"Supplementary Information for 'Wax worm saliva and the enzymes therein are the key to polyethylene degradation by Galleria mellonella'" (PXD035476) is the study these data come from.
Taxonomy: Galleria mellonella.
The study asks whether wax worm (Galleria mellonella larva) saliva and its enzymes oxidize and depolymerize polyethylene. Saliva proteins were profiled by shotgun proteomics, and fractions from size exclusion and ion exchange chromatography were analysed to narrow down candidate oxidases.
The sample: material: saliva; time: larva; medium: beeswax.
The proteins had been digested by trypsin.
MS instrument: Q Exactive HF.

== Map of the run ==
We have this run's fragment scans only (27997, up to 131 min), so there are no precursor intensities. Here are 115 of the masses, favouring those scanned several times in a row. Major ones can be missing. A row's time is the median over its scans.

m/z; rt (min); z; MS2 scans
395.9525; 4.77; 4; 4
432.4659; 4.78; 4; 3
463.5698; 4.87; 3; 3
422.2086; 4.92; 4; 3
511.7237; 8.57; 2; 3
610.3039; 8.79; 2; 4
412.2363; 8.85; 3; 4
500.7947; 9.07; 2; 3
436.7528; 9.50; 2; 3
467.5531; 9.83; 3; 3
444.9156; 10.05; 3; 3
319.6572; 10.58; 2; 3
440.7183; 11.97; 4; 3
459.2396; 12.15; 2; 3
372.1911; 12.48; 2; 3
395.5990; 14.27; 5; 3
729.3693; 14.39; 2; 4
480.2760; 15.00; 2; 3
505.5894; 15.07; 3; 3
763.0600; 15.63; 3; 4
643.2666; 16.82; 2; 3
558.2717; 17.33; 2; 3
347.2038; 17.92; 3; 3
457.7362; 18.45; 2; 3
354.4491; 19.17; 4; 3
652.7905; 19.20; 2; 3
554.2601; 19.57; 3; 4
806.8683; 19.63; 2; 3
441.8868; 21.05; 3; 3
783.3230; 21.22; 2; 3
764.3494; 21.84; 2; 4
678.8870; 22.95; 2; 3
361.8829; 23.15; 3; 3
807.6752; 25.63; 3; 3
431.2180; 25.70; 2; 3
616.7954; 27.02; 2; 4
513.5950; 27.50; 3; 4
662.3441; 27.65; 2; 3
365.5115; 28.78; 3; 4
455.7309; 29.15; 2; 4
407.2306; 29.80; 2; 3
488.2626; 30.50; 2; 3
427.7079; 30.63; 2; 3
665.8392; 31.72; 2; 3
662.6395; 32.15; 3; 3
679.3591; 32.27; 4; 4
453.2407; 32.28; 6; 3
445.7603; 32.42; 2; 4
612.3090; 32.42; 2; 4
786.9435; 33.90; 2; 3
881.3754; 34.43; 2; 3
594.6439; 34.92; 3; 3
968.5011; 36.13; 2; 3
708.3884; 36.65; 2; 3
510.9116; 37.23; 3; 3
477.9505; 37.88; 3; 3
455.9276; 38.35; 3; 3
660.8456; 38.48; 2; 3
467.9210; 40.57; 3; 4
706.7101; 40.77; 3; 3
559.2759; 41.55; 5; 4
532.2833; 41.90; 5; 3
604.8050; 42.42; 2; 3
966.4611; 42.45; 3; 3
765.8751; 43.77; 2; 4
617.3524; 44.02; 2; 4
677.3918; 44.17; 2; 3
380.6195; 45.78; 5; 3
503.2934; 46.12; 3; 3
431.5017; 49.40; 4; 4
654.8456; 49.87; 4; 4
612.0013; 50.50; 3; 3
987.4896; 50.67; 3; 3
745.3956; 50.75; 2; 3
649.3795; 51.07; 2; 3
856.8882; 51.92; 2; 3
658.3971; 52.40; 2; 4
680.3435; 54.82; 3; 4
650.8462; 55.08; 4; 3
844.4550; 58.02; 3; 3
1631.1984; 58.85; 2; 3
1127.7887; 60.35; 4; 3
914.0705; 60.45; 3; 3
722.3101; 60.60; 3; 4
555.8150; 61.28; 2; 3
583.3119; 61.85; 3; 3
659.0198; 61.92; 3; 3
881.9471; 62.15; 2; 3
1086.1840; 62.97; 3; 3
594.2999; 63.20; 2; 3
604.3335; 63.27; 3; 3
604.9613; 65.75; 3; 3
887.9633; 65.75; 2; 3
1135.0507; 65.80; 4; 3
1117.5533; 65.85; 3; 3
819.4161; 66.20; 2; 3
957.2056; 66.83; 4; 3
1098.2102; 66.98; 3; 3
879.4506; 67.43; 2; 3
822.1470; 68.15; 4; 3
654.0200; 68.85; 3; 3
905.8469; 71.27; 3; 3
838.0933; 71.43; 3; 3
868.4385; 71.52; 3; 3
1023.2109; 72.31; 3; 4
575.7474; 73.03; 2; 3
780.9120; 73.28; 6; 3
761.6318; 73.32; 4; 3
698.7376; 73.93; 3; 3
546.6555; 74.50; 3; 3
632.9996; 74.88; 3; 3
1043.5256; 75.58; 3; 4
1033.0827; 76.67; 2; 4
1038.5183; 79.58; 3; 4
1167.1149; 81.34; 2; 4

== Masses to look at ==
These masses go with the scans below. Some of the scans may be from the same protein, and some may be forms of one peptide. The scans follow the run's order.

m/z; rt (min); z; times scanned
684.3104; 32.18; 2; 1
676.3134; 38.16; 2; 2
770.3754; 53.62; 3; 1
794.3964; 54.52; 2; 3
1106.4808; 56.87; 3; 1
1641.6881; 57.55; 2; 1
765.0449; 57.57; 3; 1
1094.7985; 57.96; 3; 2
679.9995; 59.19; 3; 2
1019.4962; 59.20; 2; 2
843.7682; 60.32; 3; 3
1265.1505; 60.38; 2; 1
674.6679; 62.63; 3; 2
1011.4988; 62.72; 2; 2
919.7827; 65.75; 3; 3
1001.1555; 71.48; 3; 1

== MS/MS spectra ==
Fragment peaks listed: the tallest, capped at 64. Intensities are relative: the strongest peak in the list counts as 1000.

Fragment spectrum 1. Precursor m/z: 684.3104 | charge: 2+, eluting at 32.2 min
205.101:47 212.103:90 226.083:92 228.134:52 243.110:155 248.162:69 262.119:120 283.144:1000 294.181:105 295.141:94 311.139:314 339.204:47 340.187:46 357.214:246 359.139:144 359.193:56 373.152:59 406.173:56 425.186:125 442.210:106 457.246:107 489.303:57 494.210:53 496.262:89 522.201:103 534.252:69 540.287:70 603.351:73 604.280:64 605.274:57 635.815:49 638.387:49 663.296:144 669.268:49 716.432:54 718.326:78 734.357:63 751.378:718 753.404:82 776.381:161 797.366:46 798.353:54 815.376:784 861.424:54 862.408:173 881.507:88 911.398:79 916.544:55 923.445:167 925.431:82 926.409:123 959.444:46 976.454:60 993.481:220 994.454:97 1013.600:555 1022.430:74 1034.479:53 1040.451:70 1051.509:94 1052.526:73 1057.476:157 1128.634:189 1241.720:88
Peptide: YFNQPNM[Oxidation]YFK
P(correct): 0.99
Explained peaks: a2+ = 283.14 | y2+ = 294.18 | b2+ = 311.14 | PNM[Oxidation] internal = 359.14 | b3+ = 425.19 | y3+ = 457.25 | PNM[Oxidation]Y internal = 522.20 | y4+ = 604.28 | PNM[Oxidation]YF internal = 669.27 | y5+ = 718.33 | y6-CH4SO+ = 751.38 | y6-NH3+ = 798.35 | y6+ = 815.38 | y7-NH3+ = 926.41 | y8-CH4SO+ = 993.48 | y8-NH3+ = 1040.45 | y8+ = 1057.48

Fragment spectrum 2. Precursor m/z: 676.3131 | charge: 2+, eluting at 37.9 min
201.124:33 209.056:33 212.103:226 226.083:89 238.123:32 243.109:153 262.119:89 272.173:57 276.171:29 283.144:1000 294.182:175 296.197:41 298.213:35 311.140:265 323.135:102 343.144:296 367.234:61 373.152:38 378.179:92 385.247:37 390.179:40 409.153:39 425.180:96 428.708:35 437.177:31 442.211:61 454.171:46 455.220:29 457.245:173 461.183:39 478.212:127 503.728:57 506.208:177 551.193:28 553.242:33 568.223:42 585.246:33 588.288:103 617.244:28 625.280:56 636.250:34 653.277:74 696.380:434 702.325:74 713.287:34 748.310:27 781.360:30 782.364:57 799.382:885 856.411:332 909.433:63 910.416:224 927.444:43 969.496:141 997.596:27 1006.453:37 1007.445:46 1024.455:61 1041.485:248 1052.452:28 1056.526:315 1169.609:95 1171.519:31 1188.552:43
Relative to scan 1, the neutral mass is about 15.99 Da lighter. Shared peaks include that scan's b2+, b3+, y2+ and y3+. Moved by the same mass: that scan's y4+ to 588.29, y5+ to 702.33, y6+ to 799.38, y8+ to 1041.49.
Peptide: YFNQPNMYFK
P(correct): 0.99
Explained peaks: PN internal = 212.10 | NQ internal = 243.11 | FN internal = 262.12 | y2-H2O+ = 276.17 | a2+ = 283.14 | y2+ = 294.18 | b2+ = 311.14 | PNM internal = 343.14 | FNQ internal = 390.18 | NMY internal = 409.15 | b3+ = 425.18 | y3+ = 457.25 | PNMY internal = 506.21 | b4+ = 553.24 | y4+ = 588.29 | PNMYF internal = 653.28 | y5+ = 702.33 | y6+ = 799.38 | y7-NH3+ = 910.42 | y7+ = 927.44 | y8-NH3+ = 1024.46 | y8+ = 1041.49 | y9-NH3+ = 1171.52 | y9+ = 1188.55

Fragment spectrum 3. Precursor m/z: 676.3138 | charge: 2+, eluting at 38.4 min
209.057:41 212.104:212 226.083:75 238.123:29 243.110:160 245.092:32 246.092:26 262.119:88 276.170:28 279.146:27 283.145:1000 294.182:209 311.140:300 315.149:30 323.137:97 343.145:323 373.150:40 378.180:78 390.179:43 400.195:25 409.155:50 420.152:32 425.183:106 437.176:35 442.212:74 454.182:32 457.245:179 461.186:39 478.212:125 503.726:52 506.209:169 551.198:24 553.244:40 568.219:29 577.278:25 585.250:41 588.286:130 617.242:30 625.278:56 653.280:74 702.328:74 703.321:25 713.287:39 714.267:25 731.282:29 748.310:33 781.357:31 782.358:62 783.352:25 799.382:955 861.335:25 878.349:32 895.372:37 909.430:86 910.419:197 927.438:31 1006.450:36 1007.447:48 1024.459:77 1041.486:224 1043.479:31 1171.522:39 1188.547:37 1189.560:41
The same precursor as scan 2. Recurring here: scan 2's y2+, y3+, y4+, y5+, y6+, y7+, y8+ and y9+.
Peptide: YFNQPNMYFK
P(correct): 0.99
Explained peaks: PN internal = 212.10 | NQ internal = 243.11 | NM internal = 246.09 | FN internal = 262.12 | y2-H2O+ = 276.17 | a2+ = 283.15 | y2+ = 294.18 | b2+ = 311.14 | PNM internal = 343.15 | FNQ internal = 390.18 | y6++ = 400.20 | NMY internal = 409.16 | b3+ = 425.18 | y3+ = 457.25 | PNMY internal = 506.21 | b4+ = 553.24 | y4+ = 588.29 | PNMYF internal = 653.28 | y5+ = 702.33 | y6-NH3+ = 782.36 | y6+ = 799.38 | b7-NH3+ = 878.35 | b7+ = 895.37 | y7-NH3+ = 910.42 | y7+ = 927.44 | y8-NH3+ = 1024.46 | y8+ = 1041.49 | y9-NH3+ = 1171.52 | y9+ = 1188.55 | y9+ 13C = 1189.56

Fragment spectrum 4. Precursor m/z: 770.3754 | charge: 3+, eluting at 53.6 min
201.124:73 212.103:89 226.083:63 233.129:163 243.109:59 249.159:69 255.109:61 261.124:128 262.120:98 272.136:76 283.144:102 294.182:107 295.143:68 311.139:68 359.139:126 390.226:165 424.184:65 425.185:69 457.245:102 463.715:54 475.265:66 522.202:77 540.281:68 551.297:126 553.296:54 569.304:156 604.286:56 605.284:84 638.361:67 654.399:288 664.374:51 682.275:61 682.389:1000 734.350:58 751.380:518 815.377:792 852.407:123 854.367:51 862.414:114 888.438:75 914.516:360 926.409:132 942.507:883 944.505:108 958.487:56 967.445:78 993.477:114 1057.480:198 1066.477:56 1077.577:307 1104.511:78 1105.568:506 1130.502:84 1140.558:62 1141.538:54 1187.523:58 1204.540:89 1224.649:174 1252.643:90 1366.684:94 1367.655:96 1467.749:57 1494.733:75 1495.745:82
Compared with scan 1, this peptide measures about 941.50 Da heavier. Recurring here: scan 1's y2+, y3+, y4+, y6+ and y8+. Moved by the same mass: that scan's b2+ to 1252.64 (b10+ here), b3+ to 1366.68 (b11+ here).
Peptide: DRPVTLPYYFNQPNM[Oxidation]YFK
P(correct): 0.99
Explained peaks: VT internal = 201.12 | PN internal = 212.10 | PY-CO internal = 233.13 | NQ internal = 243.11 | b2-NH3+ = 255.11 | PY internal = 261.12 | FN internal = 262.12 | b2+ = 272.14 | YF-CO internal = 283.14 | y2+ = 294.18 | YF internal = 311.14 | PNM[Oxidation] internal = 359.14 | b7++ = 390.23 | PYY internal = 424.18 | YFN internal = 425.19 | y3+ = 457.25 | PNM[Oxidation]Y internal = 522.20 | y4-CH4SO+ = 540.28 | b5-H2O+ = 551.30 | b5+ = 569.30 | y4+ = 604.29 | a6+ = 654.40 | b6-H2O+ = 664.37 | b6+ = 682.39 | y6-CH4SO+ = 751.38 | y6+ = 815.38 | a8+ = 914.52 | y7-NH3+ = 926.41 | b8+ = 942.51 | y8-CH4SO+ = 993.48 | y8+ = 1057.48 | a9+ = 1077.58 | b9+ = 1105.57 | y9-NH3+ = 1187.52 | y9+ = 1204.54 | a10+ = 1224.65 | b10+ = 1252.64 | b11+ = 1366.68 | b12+ = 1494.73 | b12+ 13C = 1495.75

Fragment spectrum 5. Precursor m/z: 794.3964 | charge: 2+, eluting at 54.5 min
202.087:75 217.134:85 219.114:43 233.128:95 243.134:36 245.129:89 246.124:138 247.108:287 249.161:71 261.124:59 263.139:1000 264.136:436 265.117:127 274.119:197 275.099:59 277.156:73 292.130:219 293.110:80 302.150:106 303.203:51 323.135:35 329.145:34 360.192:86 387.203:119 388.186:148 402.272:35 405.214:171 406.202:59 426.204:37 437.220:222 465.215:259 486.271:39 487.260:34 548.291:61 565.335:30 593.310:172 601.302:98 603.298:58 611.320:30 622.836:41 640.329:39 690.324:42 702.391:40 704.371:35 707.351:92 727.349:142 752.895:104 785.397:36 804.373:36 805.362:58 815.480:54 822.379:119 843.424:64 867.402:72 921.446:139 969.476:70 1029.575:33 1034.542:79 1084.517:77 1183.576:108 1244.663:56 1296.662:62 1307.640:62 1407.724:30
Peptide: QYIVDNKPFGYPF
P(correct): 0.99
Explained peaks: YP-CO internal = 233.13 | y2-H2O+ = 245.13 | YI-CO internal = 249.16 | YP internal = 261.12 | y2+ = 263.14 | a2+ = 264.14 | b2-H2O+ = 274.12 | b2-NH3+ = 275.10 | YI internal = 277.16 | b2+ = 292.13 | PFG internal = 302.15 | VDN internal = 329.15 | b3-H2O+ = 387.20 | b3-NH3+ = 388.19 | b3+ = 405.21 | y3+ = 426.20 | y4-H2O+ = 465.22 | b4-H2O+ = 486.27 | b4-NH3+ = 487.26 | b5-H2O+ = 601.30 | y11-NH3++ = 640.33 | y6+ = 727.35 | prec-H2O++ = 785.40 | y8+ = 969.48 | y9+ = 1084.52 | y10+ = 1183.58 | y11+ = 1296.66 | b11-H2O+ = 1307.64

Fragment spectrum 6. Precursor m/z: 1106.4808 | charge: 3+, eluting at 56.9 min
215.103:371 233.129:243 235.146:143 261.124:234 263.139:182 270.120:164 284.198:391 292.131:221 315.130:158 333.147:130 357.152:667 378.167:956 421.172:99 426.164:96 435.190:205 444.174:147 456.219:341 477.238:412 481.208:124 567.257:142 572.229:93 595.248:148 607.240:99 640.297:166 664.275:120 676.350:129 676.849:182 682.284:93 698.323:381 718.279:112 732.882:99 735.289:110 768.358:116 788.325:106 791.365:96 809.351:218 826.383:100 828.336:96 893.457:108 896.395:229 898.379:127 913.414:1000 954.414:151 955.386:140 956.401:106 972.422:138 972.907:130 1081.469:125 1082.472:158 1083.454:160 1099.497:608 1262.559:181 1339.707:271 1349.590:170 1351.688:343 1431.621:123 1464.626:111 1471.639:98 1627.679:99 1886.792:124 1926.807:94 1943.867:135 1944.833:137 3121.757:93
Peptide: unidentified

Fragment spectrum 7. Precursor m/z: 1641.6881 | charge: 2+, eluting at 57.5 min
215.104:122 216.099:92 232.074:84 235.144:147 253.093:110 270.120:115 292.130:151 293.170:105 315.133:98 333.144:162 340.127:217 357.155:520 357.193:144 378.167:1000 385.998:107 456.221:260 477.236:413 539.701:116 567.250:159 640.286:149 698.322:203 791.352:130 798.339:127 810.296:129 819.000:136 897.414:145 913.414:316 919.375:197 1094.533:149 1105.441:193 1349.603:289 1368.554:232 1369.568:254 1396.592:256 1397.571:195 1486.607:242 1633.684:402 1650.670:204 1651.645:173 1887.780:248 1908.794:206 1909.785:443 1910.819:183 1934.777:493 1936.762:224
Peptide: DVYVYQEGEQYPYYNSYWSQNQVSNH with a sodium ion in place of a proton (+21.982 Da); the site is not settled
P(correct): 0.90
Explained peaks: b2+ = 215.10 | SQ internal = 216.10 | y2-NH3+ = 253.09 | y2+ = 270.12 | YQ internal = 292.13 | GEQ internal = 315.13 | y3-NH3+ = 340.13 | y3+ = 357.16 | b3+ = 378.17 | y4+ = 456.22 | b4+ = 477.24 | y5-NH3+ = 567.25 | b5+ = 640.29 | y6+ = 698.32 | y8+ = 913.41 | b7+ = 919.38 | b9+ = 1105.44 | y11+ = 1349.60 | b11+ = 1396.59

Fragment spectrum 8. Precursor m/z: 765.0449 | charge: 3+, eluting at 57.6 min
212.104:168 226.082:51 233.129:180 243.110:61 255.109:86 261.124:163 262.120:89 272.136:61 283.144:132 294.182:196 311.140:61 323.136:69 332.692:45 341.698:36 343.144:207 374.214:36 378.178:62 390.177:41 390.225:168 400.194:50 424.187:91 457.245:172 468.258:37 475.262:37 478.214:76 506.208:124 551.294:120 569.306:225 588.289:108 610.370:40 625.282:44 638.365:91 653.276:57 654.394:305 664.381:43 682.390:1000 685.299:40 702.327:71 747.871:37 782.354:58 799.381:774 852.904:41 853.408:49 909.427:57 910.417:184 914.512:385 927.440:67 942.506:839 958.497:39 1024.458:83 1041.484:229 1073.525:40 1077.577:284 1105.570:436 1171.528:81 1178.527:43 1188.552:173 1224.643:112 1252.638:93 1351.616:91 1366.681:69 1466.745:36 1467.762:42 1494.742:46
Relative to scan 4, the neutral mass is about 15.99 Da lighter. The peaks in common include that scan's b7++, b8+, b9+, b10+, b11+, b12+, y2+ and y3+. Shifted by that mass: that scan's y4+ to 588.29, y6+ to 799.38, y8+ to 1041.48, y9+ to 1188.55.
Peptide: DRPVTLPYYFNQPNMYFK
P(correct): 0.99
Explained peaks: PN internal = 212.10 | PY-CO internal = 233.13 | NQ internal = 243.11 | b2-NH3+ = 255.11 | PY internal = 261.12 | FN internal = 262.12 | b2+ = 272.14 | YF-CO internal = 283.14 | y2+ = 294.18 | YF internal = 311.14 | b6-H2O++ = 332.69 | b6++ = 341.70 | PNM internal = 343.14 | FNQ internal = 390.18 | b7++ = 390.23 | y6++ = 400.19 | PYY internal = 424.19 | y3+ = 457.25 | b4+ = 468.26 | PNMY internal = 506.21 | b5-H2O+ = 551.29 | b5+ = 569.31 | y4+ = 588.29 | PNMYF internal = 653.28 | a6+ = 654.39 | b6-H2O+ = 664.38 | b6+ = 682.39 | y5-NH3+ = 685.30 | y5+ = 702.33 | b12++ = 747.87 | y6-NH3+ = 782.35 | y6+ = 799.38 | y7-NH3+ = 910.42 | a8+ = 914.51 | y7+ = 927.44 | b8+ = 942.51 | y8-NH3+ = 1024.46 | y8+ = 1041.48 | a9+ = 1077.58 | b9+ = 1105.57 | y9-NH3+ = 1171.53 | y9+ = 1188.55 | a10+ = 1224.64 | b10+ = 1252.64 | y10+ = 1351.62 | b11+ = 1366.68 | a12+ = 1466.75 | b12+ = 1494.74

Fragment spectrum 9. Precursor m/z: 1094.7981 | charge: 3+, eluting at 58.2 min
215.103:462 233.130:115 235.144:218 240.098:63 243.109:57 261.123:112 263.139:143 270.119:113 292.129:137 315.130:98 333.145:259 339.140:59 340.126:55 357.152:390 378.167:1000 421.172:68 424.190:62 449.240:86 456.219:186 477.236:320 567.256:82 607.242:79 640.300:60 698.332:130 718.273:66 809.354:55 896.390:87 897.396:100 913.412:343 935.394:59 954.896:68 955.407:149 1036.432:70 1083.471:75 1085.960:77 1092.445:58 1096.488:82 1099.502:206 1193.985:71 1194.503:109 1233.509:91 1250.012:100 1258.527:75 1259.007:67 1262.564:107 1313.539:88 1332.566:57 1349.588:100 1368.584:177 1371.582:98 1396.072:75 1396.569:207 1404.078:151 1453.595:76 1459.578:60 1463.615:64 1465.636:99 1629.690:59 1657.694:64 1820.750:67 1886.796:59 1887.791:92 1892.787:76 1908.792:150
The same neutral mass and time as scan 7, whose b5+, b11+, y2+, y3+, y4+, y6+, y8+ and y11+ are here too. So it is probably the same peptide, though this scan can't settle it alone.
Peptide: none found

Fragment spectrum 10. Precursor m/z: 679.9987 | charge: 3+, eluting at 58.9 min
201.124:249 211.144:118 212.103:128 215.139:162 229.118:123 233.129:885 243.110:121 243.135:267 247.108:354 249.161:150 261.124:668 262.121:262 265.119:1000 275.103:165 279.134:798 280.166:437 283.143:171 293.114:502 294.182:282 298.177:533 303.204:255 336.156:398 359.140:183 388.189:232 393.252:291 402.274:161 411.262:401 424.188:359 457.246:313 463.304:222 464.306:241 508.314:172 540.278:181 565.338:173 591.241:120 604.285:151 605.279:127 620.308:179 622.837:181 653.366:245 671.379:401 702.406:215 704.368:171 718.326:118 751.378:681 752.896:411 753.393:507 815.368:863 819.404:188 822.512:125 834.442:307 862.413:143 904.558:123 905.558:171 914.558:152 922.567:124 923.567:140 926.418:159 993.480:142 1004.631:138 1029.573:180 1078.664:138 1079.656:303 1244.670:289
Relative to scan 4, this peptide measures about 271.13 Da lighter. The peaks in common include that scan's y2+, y3+ and y4+. Moved by the same mass: that scan's b5+ to 298.18 (b3+ here), b6+ to 411.26 (b4+ here), b8+ to 671.38 (b6+ here), b9+ to 834.44 (b7+ here).
Peptide: PVTLPYYFNQPNM[Oxidation]YFK
P(correct): 0.99
Explained peaks: b3-H2O+ = 280.17 | y2+ = 294.18 | b3+ = 298.18 | PNM[Oxidation] internal = 359.14 | b4-H2O+ = 393.25 | b4+ = 411.26 | PYY internal = 424.19 | y3+ = 457.25 | b5+ = 508.31 | y4+ = 604.29 | b6-H2O+ = 653.37 | b6+ = 671.38 | y5+ = 718.33 | y6-CH4SO+ = 751.38 | b7+ = 834.44 | y7-NH3+ = 926.42 | y8-CH4SO+ = 993.48

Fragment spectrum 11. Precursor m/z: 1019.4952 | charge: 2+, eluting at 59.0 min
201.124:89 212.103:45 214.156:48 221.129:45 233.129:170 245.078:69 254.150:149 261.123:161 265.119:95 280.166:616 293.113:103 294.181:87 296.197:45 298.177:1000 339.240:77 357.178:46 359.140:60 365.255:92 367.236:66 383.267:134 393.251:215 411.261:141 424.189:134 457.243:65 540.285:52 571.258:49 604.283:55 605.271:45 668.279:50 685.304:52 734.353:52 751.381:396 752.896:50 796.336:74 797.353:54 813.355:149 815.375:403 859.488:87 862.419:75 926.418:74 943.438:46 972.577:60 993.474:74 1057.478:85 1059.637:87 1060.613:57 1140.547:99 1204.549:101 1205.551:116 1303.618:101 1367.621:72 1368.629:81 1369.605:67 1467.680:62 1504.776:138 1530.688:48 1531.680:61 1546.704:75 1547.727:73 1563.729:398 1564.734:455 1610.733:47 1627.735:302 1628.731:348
The same neutral mass as scan 10, at another charge and at about the same time. The peaks in common include that scan's b3+, b4+, y2+, y3+ and y4+.
Peptide: PVTLPYYFNQPNM[Oxidation]YFK
P(correct): 0.99
Explained peaks: VT internal = 201.12 | PN internal = 212.10 | PY-CO internal = 233.13 | PY internal = 261.12 | b3-H2O+ = 280.17 | y2+ = 294.18 | b3+ = 298.18 | PNM[Oxidation] internal = 359.14 | a4+ = 383.27 | b4-H2O+ = 393.25 | b4+ = 411.26 | PYY internal = 424.19 | y3+ = 457.24 | y4-CH4SO+ = 540.29 | PYYF internal = 571.26 | y4+ = 604.28 | PYYFN internal = 685.30 | y6-CH4SO+ = 751.38 | PYYFNQ internal = 813.36 | y6+ = 815.38 | y7-NH3+ = 926.42 | y7+ = 943.44 | y8+ = 1057.48 | y9-CH4SO+ = 1140.55 | y9+ = 1204.55 | y9+ 13C = 1205.55 | b11-NH3+ = 1303.62 | y10+ = 1367.62 | y10+ 13C = 1368.63 | y11+ = 1530.69 | y11+ 13C = 1531.68 | b13-H2O+ = 1563.73 | b13-NH3+ = 1564.73 | y12+ = 1627.74 | y12+ 13C = 1628.73

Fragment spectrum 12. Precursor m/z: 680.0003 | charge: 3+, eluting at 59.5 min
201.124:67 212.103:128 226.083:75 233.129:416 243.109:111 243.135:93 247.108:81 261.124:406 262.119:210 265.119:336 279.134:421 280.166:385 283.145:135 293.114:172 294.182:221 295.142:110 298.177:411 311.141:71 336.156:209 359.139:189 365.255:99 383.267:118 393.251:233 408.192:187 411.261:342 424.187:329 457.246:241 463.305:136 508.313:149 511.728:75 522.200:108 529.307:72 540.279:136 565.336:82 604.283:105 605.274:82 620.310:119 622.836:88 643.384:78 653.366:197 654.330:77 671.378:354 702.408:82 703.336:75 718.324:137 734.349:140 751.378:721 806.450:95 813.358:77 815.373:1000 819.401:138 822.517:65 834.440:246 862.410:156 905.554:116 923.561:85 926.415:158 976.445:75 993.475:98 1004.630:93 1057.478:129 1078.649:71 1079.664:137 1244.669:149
The same neutral mass as scan 11, at another charge. Shared peaks include that scan's b3+, b4+, y2+, y3+, y4+, y6+ and y8+.
Peptide: PVTLPYYFNQPNM[Oxidation]YFK
P(correct): 0.99
Explained peaks: b3-H2O+ = 280.17 | y2+ = 294.18 | b3+ = 298.18 | PNM[Oxidation] internal = 359.14 | a4+ = 383.27 | b4-H2O+ = 393.25 | y6++ = 408.19 | b4+ = 411.26 | PYY internal = 424.19 | y3+ = 457.25 | b5+ = 508.31 | PNM[Oxidation]Y internal = 522.20 | y4-CH4SO+ = 540.28 | y4+ = 604.28 | a6+ = 643.38 | b6-H2O+ = 653.37 | y5-CH4SO+ = 654.33 | b6+ = 671.38 | y5+ = 718.32 | y6-CH4SO+ = 751.38 | a7+ = 806.45 | PYYFNQ internal = 813.36 | y6+ = 815.37 | b7+ = 834.44 | y7-NH3+ = 926.42 | y8-CH4SO+ = 993.48 | y8+ = 1057.48

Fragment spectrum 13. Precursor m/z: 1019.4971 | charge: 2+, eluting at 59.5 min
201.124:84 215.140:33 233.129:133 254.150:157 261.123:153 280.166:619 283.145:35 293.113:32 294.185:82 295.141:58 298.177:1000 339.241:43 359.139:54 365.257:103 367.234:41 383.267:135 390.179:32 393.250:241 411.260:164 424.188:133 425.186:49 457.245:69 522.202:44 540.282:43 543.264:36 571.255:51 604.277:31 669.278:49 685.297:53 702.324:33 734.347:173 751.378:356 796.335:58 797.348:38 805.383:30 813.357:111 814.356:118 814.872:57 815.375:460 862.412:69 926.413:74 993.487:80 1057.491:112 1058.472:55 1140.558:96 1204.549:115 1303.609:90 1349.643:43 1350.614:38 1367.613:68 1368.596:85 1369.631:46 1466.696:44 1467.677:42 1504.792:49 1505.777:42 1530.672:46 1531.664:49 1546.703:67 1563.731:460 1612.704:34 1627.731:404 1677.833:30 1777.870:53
The same neutral mass as scan 12, in a different charge state and at about the same time. Recurring here: that scan's b3+, b4+, y2+, y3+, y4+, y6+ and y8+.
Peptide: PVTLPYYFNQPNM[Oxidation]YFK
P(correct): 0.99
Explained peaks: VT internal = 201.12 | TL internal = 215.14 | PY-CO internal = 233.13 | PY internal = 261.12 | b3-H2O+ = 280.17 | y2+ = 294.19 | b3+ = 298.18 | PNM[Oxidation] internal = 359.14 | a4+ = 383.27 | FNQ internal = 390.18 | b4-H2O+ = 393.25 | b4+ = 411.26 | PYY internal = 424.19 | YFN internal = 425.19 | y3+ = 457.25 | PNM[Oxidation]Y internal = 522.20 | y4-CH4SO+ = 540.28 | PYYF internal = 571.26 | y4+ = 604.28 | PYYFN internal = 685.30 | y6-CH4SO+ = 751.38 | PYYFNQ internal = 813.36 | y6+ = 815.38 | y7-NH3+ = 926.41 | y8-CH4SO+ = 993.49 | y8+ = 1057.49 | y9+ = 1204.55 | y10-CH4SO+ = 1303.61 | y10+ = 1367.61 | y11+ = 1530.67 | y11+ 13C = 1531.66 | b13-H2O+ = 1563.73 | y12+ = 1627.73 | y14-CH4SO+ = 1777.87

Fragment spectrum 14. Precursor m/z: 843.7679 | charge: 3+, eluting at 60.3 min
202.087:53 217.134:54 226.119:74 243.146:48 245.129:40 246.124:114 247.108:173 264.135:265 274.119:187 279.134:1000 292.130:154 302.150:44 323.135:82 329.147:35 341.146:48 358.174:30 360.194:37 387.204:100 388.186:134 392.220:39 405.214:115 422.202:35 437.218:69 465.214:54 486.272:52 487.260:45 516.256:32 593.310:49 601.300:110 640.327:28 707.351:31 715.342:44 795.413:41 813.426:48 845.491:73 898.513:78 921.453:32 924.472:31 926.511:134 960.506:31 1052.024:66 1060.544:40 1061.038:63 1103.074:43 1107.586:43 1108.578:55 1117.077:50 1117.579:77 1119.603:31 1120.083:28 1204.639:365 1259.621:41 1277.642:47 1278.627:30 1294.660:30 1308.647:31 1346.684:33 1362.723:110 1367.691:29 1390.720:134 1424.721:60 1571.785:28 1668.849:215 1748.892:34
Relative to scan 5, this peptide measures about 941.50 Da heavier. Recurring here: that scan's b2+ and b3+. Shifted by that mass: that scan's y2+ to 1204.64 (y10+ here), y3+ to 1367.69 (y11+ here), y6+ to 1668.85 (y14+ here).
Peptide: QYIVDNKPFGYPFDRPVTLPY
P(correct): 0.99
Explained peaks: PF-CO internal = 217.13 | NK internal = 243.15 | PF internal = 245.13 | a2+ = 264.14 | b2-H2O+ = 274.12 | y2+ = 279.13 | b2+ = 292.13 | PFG internal = 302.15 | VDN internal = 329.15 | DNK internal = 358.17 | b3-H2O+ = 387.20 | b3-NH3+ = 388.19 | y3+ = 392.22 | b3+ = 405.21 | PFGY internal = 465.21 | b4-H2O+ = 486.27 | b4-NH3+ = 487.26 | PFDR internal = 516.26 | b5-H2O+ = 601.30 | b6-H2O+ = 715.34 | y7+ = 845.49 | y8+ = 960.51 | b18-H2O++ = 1060.54 | b18-NH3++ = 1061.04 | y9+ = 1107.59 | b19-H2O++ = 1117.08 | b19-NH3++ = 1117.58 | y10+ = 1204.64 | y11+ = 1367.69 | y12+ = 1424.72 | y13+ = 1571.79 | y14+ = 1668.85

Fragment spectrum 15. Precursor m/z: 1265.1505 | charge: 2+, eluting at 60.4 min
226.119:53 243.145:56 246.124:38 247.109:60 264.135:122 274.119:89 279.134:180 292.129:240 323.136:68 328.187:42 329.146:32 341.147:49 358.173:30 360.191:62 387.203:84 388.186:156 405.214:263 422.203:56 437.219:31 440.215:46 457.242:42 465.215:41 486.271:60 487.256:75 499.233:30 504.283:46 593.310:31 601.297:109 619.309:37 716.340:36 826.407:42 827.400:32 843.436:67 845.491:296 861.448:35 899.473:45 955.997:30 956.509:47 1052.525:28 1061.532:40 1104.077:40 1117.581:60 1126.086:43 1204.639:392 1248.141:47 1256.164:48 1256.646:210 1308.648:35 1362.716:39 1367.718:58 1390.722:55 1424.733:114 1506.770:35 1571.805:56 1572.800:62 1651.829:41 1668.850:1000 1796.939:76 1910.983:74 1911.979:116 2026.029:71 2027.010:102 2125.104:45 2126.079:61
Same neutral mass as scan 14, in a different charge state and at about the same time. The peaks in common include scan 14's b3+, y2+, y7+, y10+, y11+, y12+, y13+ and y14+.
Peptide: QYIVDNKPFGYPFDRPVTLPY
P(correct): 0.99
Explained peaks: NK internal = 243.15 | a2+ = 264.14 | b2-H2O+ = 274.12 | y2+ = 279.13 | b2+ = 292.13 | IVD internal = 328.19 | VDN internal = 329.15 | DNK internal = 358.17 | b3-H2O+ = 387.20 | b3-NH3+ = 388.19 | b3+ = 405.21 | VDNK internal = 457.24 | PFGY internal = 465.22 | b4-H2O+ = 486.27 | b4-NH3+ = 487.26 | b4+ = 504.28 | b5-H2O+ = 601.30 | b5+ = 619.31 | y14-NH3++ = 826.41 | b7-H2O+ = 843.44 | y7+ = 845.49 | b7+ = 861.45 | y16++ = 956.00 | b19-NH3++ = 1117.58 | b19++ = 1126.09 | y10+ = 1204.64 | prec-NH3++ = 1256.65 | y11+ = 1367.72 | y12+ = 1424.73 | y13+ = 1571.81 | y13+ 13C = 1572.80 | y14-NH3+ = 1651.83 | y14+ = 1668.85 | y15+ = 1796.94 | y16+ = 1910.98 | y16+ 13C = 1911.98 | y17+ = 2026.03 | y18+ = 2125.10

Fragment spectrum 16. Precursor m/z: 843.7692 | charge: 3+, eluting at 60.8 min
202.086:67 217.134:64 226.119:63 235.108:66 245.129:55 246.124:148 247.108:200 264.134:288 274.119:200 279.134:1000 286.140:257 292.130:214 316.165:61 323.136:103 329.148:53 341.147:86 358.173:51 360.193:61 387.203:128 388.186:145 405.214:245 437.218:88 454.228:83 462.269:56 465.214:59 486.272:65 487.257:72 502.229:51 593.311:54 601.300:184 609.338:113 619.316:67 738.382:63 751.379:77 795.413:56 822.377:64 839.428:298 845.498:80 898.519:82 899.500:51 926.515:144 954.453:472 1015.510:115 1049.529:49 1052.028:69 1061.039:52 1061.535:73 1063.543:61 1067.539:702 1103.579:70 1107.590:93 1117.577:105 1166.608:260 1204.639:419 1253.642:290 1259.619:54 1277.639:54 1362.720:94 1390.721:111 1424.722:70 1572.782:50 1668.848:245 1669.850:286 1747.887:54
The same neutral mass as scan 15, in a different charge state and at about the same time. Shared peaks include that scan's b2+, b3+, b5+, y2+, y10+, y12+ and y14+.
Peptide: QYIVDNKPFGYPFDRPVTLPY
P(correct): 0.90
Explained peaks: a2+ = 264.13 | b2-H2O+ = 274.12 | y2+ = 279.13 | b2+ = 292.13 | VDN internal = 329.15 | DNK internal = 358.17 | b3-H2O+ = 387.20 | b3-NH3+ = 388.19 | b3+ = 405.21 | PFGY internal = 465.21 | b4-H2O+ = 486.27 | b4-NH3+ = 487.26 | b5-H2O+ = 601.30 | b5+ = 619.32 | y9+ = 1107.59 | b19-NH3++ = 1117.58 | y10+ = 1204.64 | y12+ = 1424.72 | y14+ = 1668.85 | y14+ 13C = 1669.85

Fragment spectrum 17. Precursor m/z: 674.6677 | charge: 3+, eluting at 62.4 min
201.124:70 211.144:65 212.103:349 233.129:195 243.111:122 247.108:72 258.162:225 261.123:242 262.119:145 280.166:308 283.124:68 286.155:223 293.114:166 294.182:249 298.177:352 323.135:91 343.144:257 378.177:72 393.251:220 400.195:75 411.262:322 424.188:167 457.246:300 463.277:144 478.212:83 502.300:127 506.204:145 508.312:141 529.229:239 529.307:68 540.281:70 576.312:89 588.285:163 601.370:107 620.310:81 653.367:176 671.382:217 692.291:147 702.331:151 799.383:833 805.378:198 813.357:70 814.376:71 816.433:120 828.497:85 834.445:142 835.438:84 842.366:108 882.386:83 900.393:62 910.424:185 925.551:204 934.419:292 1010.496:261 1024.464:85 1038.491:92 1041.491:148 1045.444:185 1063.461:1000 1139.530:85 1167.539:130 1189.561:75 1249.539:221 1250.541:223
Relative to scan 10, the neutral mass is about 15.99 Da lighter. Shared peaks include scan 10's b3+, b4+, b5+, b6+, b7+, y2+ and y3+. Moved by the same mass: that scan's y4+ to 588.29, y5+ to 702.33.
Peptide: PVTLPYYFNQPNMYFK
P(correct): 0.99
Explained peaks: b3-H2O+ = 280.17 | y2+ = 294.18 | b3+ = 298.18 | PNM internal = 343.14 | b4-H2O+ = 393.25 | y6++ = 400.20 | b4+ = 411.26 | PYY internal = 424.19 | y3+ = 457.25 | b5+ = 508.31 | y4+ = 588.29 | b6-H2O+ = 653.37 | b6+ = 671.38 | y5+ = 702.33 | y6+ = 799.38 | PYYFNQ internal = 813.36 | b7-H2O+ = 816.43 | b7+ = 834.45 | y7-NH3+ = 910.42 | y8-NH3+ = 1024.46 | y8+ = 1041.49

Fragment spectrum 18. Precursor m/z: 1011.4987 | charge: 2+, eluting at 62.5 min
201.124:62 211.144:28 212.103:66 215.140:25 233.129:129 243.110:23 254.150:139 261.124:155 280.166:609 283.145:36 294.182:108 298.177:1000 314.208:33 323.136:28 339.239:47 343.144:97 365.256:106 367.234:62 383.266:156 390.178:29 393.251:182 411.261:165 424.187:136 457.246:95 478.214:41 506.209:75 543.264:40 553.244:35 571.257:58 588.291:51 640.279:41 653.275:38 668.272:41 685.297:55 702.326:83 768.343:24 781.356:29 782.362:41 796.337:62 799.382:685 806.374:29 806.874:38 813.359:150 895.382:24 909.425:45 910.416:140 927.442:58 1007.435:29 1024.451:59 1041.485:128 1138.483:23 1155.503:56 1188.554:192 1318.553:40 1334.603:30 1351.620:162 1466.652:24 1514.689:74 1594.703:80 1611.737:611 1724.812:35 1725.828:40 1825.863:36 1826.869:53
Same neutral mass as scan 17, in a different charge state and at about the same time. Shared peaks include that scan's b3+, b4+, y2+, y3+, y4+, y5+, y6+ and y8+.
Peptide: PVTLPYYFNQPNMYFK
P(correct): 0.99
Explained peaks: VT internal = 201.12 | LP internal = 211.14 | PN internal = 212.10 | TL internal = 215.14 | PY-CO internal = 233.13 | NQ internal = 243.11 | PY internal = 261.12 | b3-H2O+ = 280.17 | y2+ = 294.18 | b3+ = 298.18 | VTL internal = 314.21 | PNM internal = 343.14 | a4+ = 383.27 | FNQ internal = 390.18 | b4-H2O+ = 393.25 | b4+ = 411.26 | PYY internal = 424.19 | y3+ = 457.25 | PNMY internal = 506.21 | YFNQ internal = 553.24 | y4-NH3+ = 571.26 | y4+ = 588.29 | PNMYF internal = 653.28 | y5-NH3+ = 685.30 | y5+ = 702.33 | y6-NH3+ = 782.36 | y6+ = 799.38 | y12++ = 806.37 | y12++ 13C = 806.87 | PYYFNQ internal = 813.36 | y7-NH3+ = 910.42 | y7+ = 927.44 | y8-NH3+ = 1024.45 | y8+ = 1041.49 | y9+ = 1188.55 | y10-NH3+ = 1334.60 | y10+ = 1351.62 | y11+ = 1514.69 | y12-NH3+ = 1594.70 | y12+ = 1611.74 | y13+ = 1724.81 | y13+ 13C = 1725.83 | y14+ = 1825.86 | y14+ 13C = 1826.87

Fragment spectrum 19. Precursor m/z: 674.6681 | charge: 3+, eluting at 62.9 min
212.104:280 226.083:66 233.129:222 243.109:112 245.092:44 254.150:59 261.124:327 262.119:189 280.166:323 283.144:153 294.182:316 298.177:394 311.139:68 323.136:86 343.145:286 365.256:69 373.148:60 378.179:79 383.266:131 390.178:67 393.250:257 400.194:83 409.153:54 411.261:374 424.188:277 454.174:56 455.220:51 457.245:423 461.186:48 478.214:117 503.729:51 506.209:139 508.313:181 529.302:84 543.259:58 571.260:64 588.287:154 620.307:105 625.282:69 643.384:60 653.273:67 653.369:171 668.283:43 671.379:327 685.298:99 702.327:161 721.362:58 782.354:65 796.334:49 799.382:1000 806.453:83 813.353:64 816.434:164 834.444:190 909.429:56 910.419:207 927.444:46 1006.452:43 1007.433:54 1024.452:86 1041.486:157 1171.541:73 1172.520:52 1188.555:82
Same neutral mass as scan 18, at another charge and at about the same time. Shared peaks include that scan's y2+, y3+, y4+, y5+, y6+, y7+, y8+ and y9+.
Peptide: PVTLPYYFNQPNMYFK
P(correct): 0.99
Explained peaks: PN internal = 212.10 | PY-CO internal = 233.13 | NQ internal = 243.11 | PY internal = 261.12 | FN internal = 262.12 | b3-H2O+ = 280.17 | YF-CO internal = 283.14 | y2+ = 294.18 | b3+ = 298.18 | YF internal = 311.14 | PNM internal = 343.15 | a4+ = 383.27 | FNQ internal = 390.18 | b4-H2O+ = 393.25 | y6++ = 400.19 | NMY internal = 409.15 | b4+ = 411.26 | PYY internal = 424.19 | y3+ = 457.25 | PNMY internal = 506.21 | b5+ = 508.31 | y4-NH3+ = 571.26 | y4+ = 588.29 | a6+ = 643.38 | PNMYF internal = 653.27 | b6-H2O+ = 653.37 | b6+ = 671.38 | y5-NH3+ = 685.30 | y5+ = 702.33 | y6-NH3+ = 782.35 | y6+ = 799.38 | b7-H2O+ = 816.43 | b7+ = 834.44 | y7-NH3+ = 910.42 | y7+ = 927.44 | y8-NH3+ = 1024.45 | y8+ = 1041.49 | y9+ = 1188.56

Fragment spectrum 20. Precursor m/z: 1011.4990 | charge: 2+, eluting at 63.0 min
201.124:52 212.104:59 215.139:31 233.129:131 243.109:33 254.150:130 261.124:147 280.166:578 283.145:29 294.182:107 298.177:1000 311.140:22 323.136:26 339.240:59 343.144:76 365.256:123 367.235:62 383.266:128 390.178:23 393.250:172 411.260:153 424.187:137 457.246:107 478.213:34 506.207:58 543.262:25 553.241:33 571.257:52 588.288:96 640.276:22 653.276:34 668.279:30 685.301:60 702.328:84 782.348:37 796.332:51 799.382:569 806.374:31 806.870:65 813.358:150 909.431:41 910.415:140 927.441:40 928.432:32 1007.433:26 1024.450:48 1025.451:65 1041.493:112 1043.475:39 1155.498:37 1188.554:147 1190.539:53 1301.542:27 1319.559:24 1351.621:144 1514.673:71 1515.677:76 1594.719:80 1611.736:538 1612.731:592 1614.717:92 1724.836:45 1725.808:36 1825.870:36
Same precursor as scan 18. Recurring here: that scan's y8+, y9+, y10+, y11+, y12+, y12++, y13+ and y14+.
Peptide: PVTLPYYFNQPNMYFK
P(correct): 0.99
Explained peaks: VT internal = 201.12 | PN internal = 212.10 | TL internal = 215.14 | PY-CO internal = 233.13 | NQ internal = 243.11 | PY internal = 261.12 | b3-H2O+ = 280.17 | YF-CO internal = 283.15 | y2+ = 294.18 | b3+ = 298.18 | YF internal = 311.14 | PNM internal = 343.14 | a4+ = 383.27 | FNQ internal = 390.18 | b4-H2O+ = 393.25 | b4+ = 411.26 | PYY internal = 424.19 | y3+ = 457.25 | PNMY internal = 506.21 | YFNQ internal = 553.24 | y4-NH3+ = 571.26 | y4+ = 588.29 | PNMYF internal = 653.28 | y5-NH3+ = 685.30 | y5+ = 702.33 | y6-NH3+ = 782.35 | y6+ = 799.38 | y12++ = 806.37 | PYYFNQ internal = 813.36 | y7-NH3+ = 910.42 | y7+ = 927.44 | y8-NH3+ = 1024.45 | y8+ = 1041.49 | y9+ = 1188.55 | y10+ = 1351.62 | y11+ = 1514.67 | y11+ 13C = 1515.68 | y12-NH3+ = 1594.72 | y12+ = 1611.74 | y12+ 13C = 1612.73 | y13+ = 1724.84 | y14+ = 1825.87

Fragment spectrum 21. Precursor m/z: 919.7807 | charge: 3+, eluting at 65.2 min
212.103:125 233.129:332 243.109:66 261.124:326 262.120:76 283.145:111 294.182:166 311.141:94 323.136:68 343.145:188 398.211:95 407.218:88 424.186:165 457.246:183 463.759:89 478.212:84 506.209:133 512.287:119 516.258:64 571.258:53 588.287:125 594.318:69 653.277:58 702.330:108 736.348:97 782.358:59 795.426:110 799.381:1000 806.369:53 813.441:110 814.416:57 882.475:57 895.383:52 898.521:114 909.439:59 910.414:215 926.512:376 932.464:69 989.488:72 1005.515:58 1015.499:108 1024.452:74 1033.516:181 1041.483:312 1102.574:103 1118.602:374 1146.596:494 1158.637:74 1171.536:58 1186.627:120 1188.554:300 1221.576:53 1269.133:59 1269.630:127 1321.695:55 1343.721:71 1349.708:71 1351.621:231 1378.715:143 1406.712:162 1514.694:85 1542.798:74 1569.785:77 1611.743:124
Relative to scan 8, this peptide measures about 464.21 Da heavier. Recurring here: that scan's y2+, y3+, y4+, y5+, y6+, y8+, y9+ and y10+. Shifted by that mass: that scan's b2+ to 736.35 (b6+ here), b4+ to 932.46 (b8+ here), b5+ to 1033.52 (b9+ here), b6+ to 1146.60 (b10+ here), b8+ to 1406.71 (b12+ here).
Peptide: GYPFDRPVTLPYYFNQPNMYFK
P(correct): 0.99
Explained peaks: PN internal = 212.10 | YP-CO internal = 233.13 | NQ internal = 243.11 | YP internal = 261.12 | FN internal = 262.12 | YF-CO internal = 283.15 | y2+ = 294.18 | YF internal = 311.14 | PNM internal = 343.15 | PYY internal = 424.19 | y3+ = 457.25 | PNMY internal = 506.21 | PFDR internal = 516.26 | y4-NH3+ = 571.26 | y4+ = 588.29 | PNMYF internal = 653.28 | y5+ = 702.33 | b6+ = 736.35 | y6-NH3+ = 782.36 | y6+ = 799.38 | y12++ = 806.37 | y7-NH3+ = 910.41 | b8+ = 932.46 | a9+ = 1005.52 | b9-H2O+ = 1015.50 | y8-NH3+ = 1024.45 | b9+ = 1033.52 | y8+ = 1041.48 | a10+ = 1118.60 | b10+ = 1146.60 | y9-NH3+ = 1171.54 | y9+ = 1188.55 | y20++ = 1269.13 | y20++ 13C = 1269.63 | y10+ = 1351.62 | a12+ = 1378.72 | b12+ = 1406.71 | y11+ = 1514.69 | b13+ = 1569.79 | y12+ = 1611.74

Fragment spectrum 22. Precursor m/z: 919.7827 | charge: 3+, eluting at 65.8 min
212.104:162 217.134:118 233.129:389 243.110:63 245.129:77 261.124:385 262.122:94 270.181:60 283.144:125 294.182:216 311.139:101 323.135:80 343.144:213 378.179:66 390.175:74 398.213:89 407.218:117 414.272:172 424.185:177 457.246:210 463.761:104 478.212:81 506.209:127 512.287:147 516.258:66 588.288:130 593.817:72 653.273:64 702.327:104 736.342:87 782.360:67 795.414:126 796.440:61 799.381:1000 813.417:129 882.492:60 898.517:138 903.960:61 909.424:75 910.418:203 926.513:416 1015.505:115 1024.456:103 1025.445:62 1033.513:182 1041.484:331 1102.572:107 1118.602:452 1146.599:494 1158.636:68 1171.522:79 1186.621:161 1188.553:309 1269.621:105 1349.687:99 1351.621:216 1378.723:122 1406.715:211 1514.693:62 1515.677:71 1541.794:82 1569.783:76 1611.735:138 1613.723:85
Same precursor as scan 21. Shared peaks include scan 21's y4+, y5+, y6+, y8+, y9+, y10+, y11+ and y12+.
Peptide: GYPFDRPVTLPYYFNQPNMYFK
P(correct): 0.99
Explained peaks: PN internal = 212.10 | PF-CO internal = 217.13 | YP-CO internal = 233.13 | NQ internal = 243.11 | PF internal = 245.13 | YP internal = 261.12 | YF-CO internal = 283.14 | y2+ = 294.18 | YF internal = 311.14 | PNM internal = 343.14 | PYY internal = 424.19 | y3+ = 457.25 | PNMY internal = 506.21 | PFDR internal = 516.26 | y4+ = 588.29 | PNMYF internal = 653.27 | y5+ = 702.33 | b6+ = 736.34 | y6-NH3+ = 782.36 | y6+ = 799.38 | y7-NH3+ = 910.42 | b9-H2O+ = 1015.51 | y8-NH3+ = 1024.46 | b9+ = 1033.51 | y8+ = 1041.48 | a10+ = 1118.60 | b10+ = 1146.60 | y9-NH3+ = 1171.52 | y9+ = 1188.55 | y10+ = 1351.62 | a12+ = 1378.72 | b12+ = 1406.72 | y11+ = 1514.69 | b13+ = 1569.78 | y12+ = 1611.74

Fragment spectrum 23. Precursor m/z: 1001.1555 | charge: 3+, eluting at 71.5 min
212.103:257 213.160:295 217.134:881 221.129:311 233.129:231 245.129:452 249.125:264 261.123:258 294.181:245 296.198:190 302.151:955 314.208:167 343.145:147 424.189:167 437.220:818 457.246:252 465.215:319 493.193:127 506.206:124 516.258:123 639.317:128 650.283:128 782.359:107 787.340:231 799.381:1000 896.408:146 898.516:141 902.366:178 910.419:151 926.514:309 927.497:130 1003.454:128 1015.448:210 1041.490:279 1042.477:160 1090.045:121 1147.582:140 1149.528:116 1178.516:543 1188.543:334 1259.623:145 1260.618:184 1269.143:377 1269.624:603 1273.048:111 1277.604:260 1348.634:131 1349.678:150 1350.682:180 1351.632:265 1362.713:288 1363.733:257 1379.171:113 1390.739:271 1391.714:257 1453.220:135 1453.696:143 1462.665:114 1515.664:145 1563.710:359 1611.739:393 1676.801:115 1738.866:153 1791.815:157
Relative to scan 22, the neutral mass is about 244.12 Da heavier. Recurring here: that scan's y2+, y3+, y6+, y8+, y9+, y10+ and y12+. Moved by the same mass: scan 22's b10+ to 1390.74 (b12+ here).
Peptide: PFGYPFDRPVTLPYYFNQPNMYFK
P(correct): 0.90
Explained peaks: PN internal = 212.10 | a2+ = 217.13 | YP-CO internal = 233.13 | b2+ = 245.13 | YP internal = 261.12 | y2+ = 294.18 | VTL-H2O internal = 296.20 | b3+ = 302.15 | VTL internal = 314.21 | PNM internal = 343.15 | PYY internal = 424.19 | a4+ = 437.22 | y3+ = 457.25 | b4+ = 465.22 | PNMY internal = 506.21 | PFDR internal = 516.26 | b11++ = 639.32 | y6-NH3+ = 782.36 | y6+ = 799.38 | y7-NH3+ = 910.42 | y8+ = 1041.49 | y9+ = 1188.54 | b11-H2O+ = 1259.62 | b11-NH3+ = 1260.62 | y20++ = 1269.14 | y10+ = 1351.63 | y22++ = 1379.17 | b12+ = 1390.74 | y12+ = 1611.74

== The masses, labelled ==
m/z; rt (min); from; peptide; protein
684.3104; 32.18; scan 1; YFNQPNM[Oxidation]YFK; LOC113516268
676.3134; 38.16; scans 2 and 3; YFNQPNMYFK; LOC113516268
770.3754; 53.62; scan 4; DRPVTLPYYFNQPNM[Oxidation]YFK; LOC113516268
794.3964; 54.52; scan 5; QYIVDNKPFGYPF; LOC113516268
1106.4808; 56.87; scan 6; unlabelled; -
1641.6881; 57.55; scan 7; DVYVYQEGEQYPYYNSYWSQNQVSNH, carrying a sodium ion in place of a proton (+21.982 Da) at an undetermined site; LOC113516268
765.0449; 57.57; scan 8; DRPVTLPYYFNQPNMYFK; LOC113516268
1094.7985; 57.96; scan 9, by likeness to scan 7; DVYVYQEGEQYPYYNSYWSQNQVSNH plus a sodium ion in place of a proton (+21.982 Da), site not determined; LOC113516268
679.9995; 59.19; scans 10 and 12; PVTLPYYFNQPNM[Oxidation]YFK; LOC113516268
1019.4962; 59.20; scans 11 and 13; PVTLPYYFNQPNM[Oxidation]YFK; LOC113516268
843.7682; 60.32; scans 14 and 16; QYIVDNKPFGYPFDRPVTLPY; LOC113516268
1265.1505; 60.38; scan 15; QYIVDNKPFGYPFDRPVTLPY; LOC113516268
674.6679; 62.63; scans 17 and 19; PVTLPYYFNQPNMYFK; LOC113516268
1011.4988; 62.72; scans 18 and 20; PVTLPYYFNQPNMYFK; LOC113516268
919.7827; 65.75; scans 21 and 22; GYPFDRPVTLPYYFNQPNMYFK; LOC113516268
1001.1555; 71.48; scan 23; PFGYPFDRPVTLPYYFNQPNMYFK; LOC113516268

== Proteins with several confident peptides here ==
- Scans 1, 2, 3, 4, 5, 7, 8, 10, 11, 12, 13, 14, 15, 16, 17, 18, 19, 20, 21, 22 and 23: 8 peptides of Arylphorin (LOC113516268, Q24995). These scans cover residues 646-702 of its 702 residues.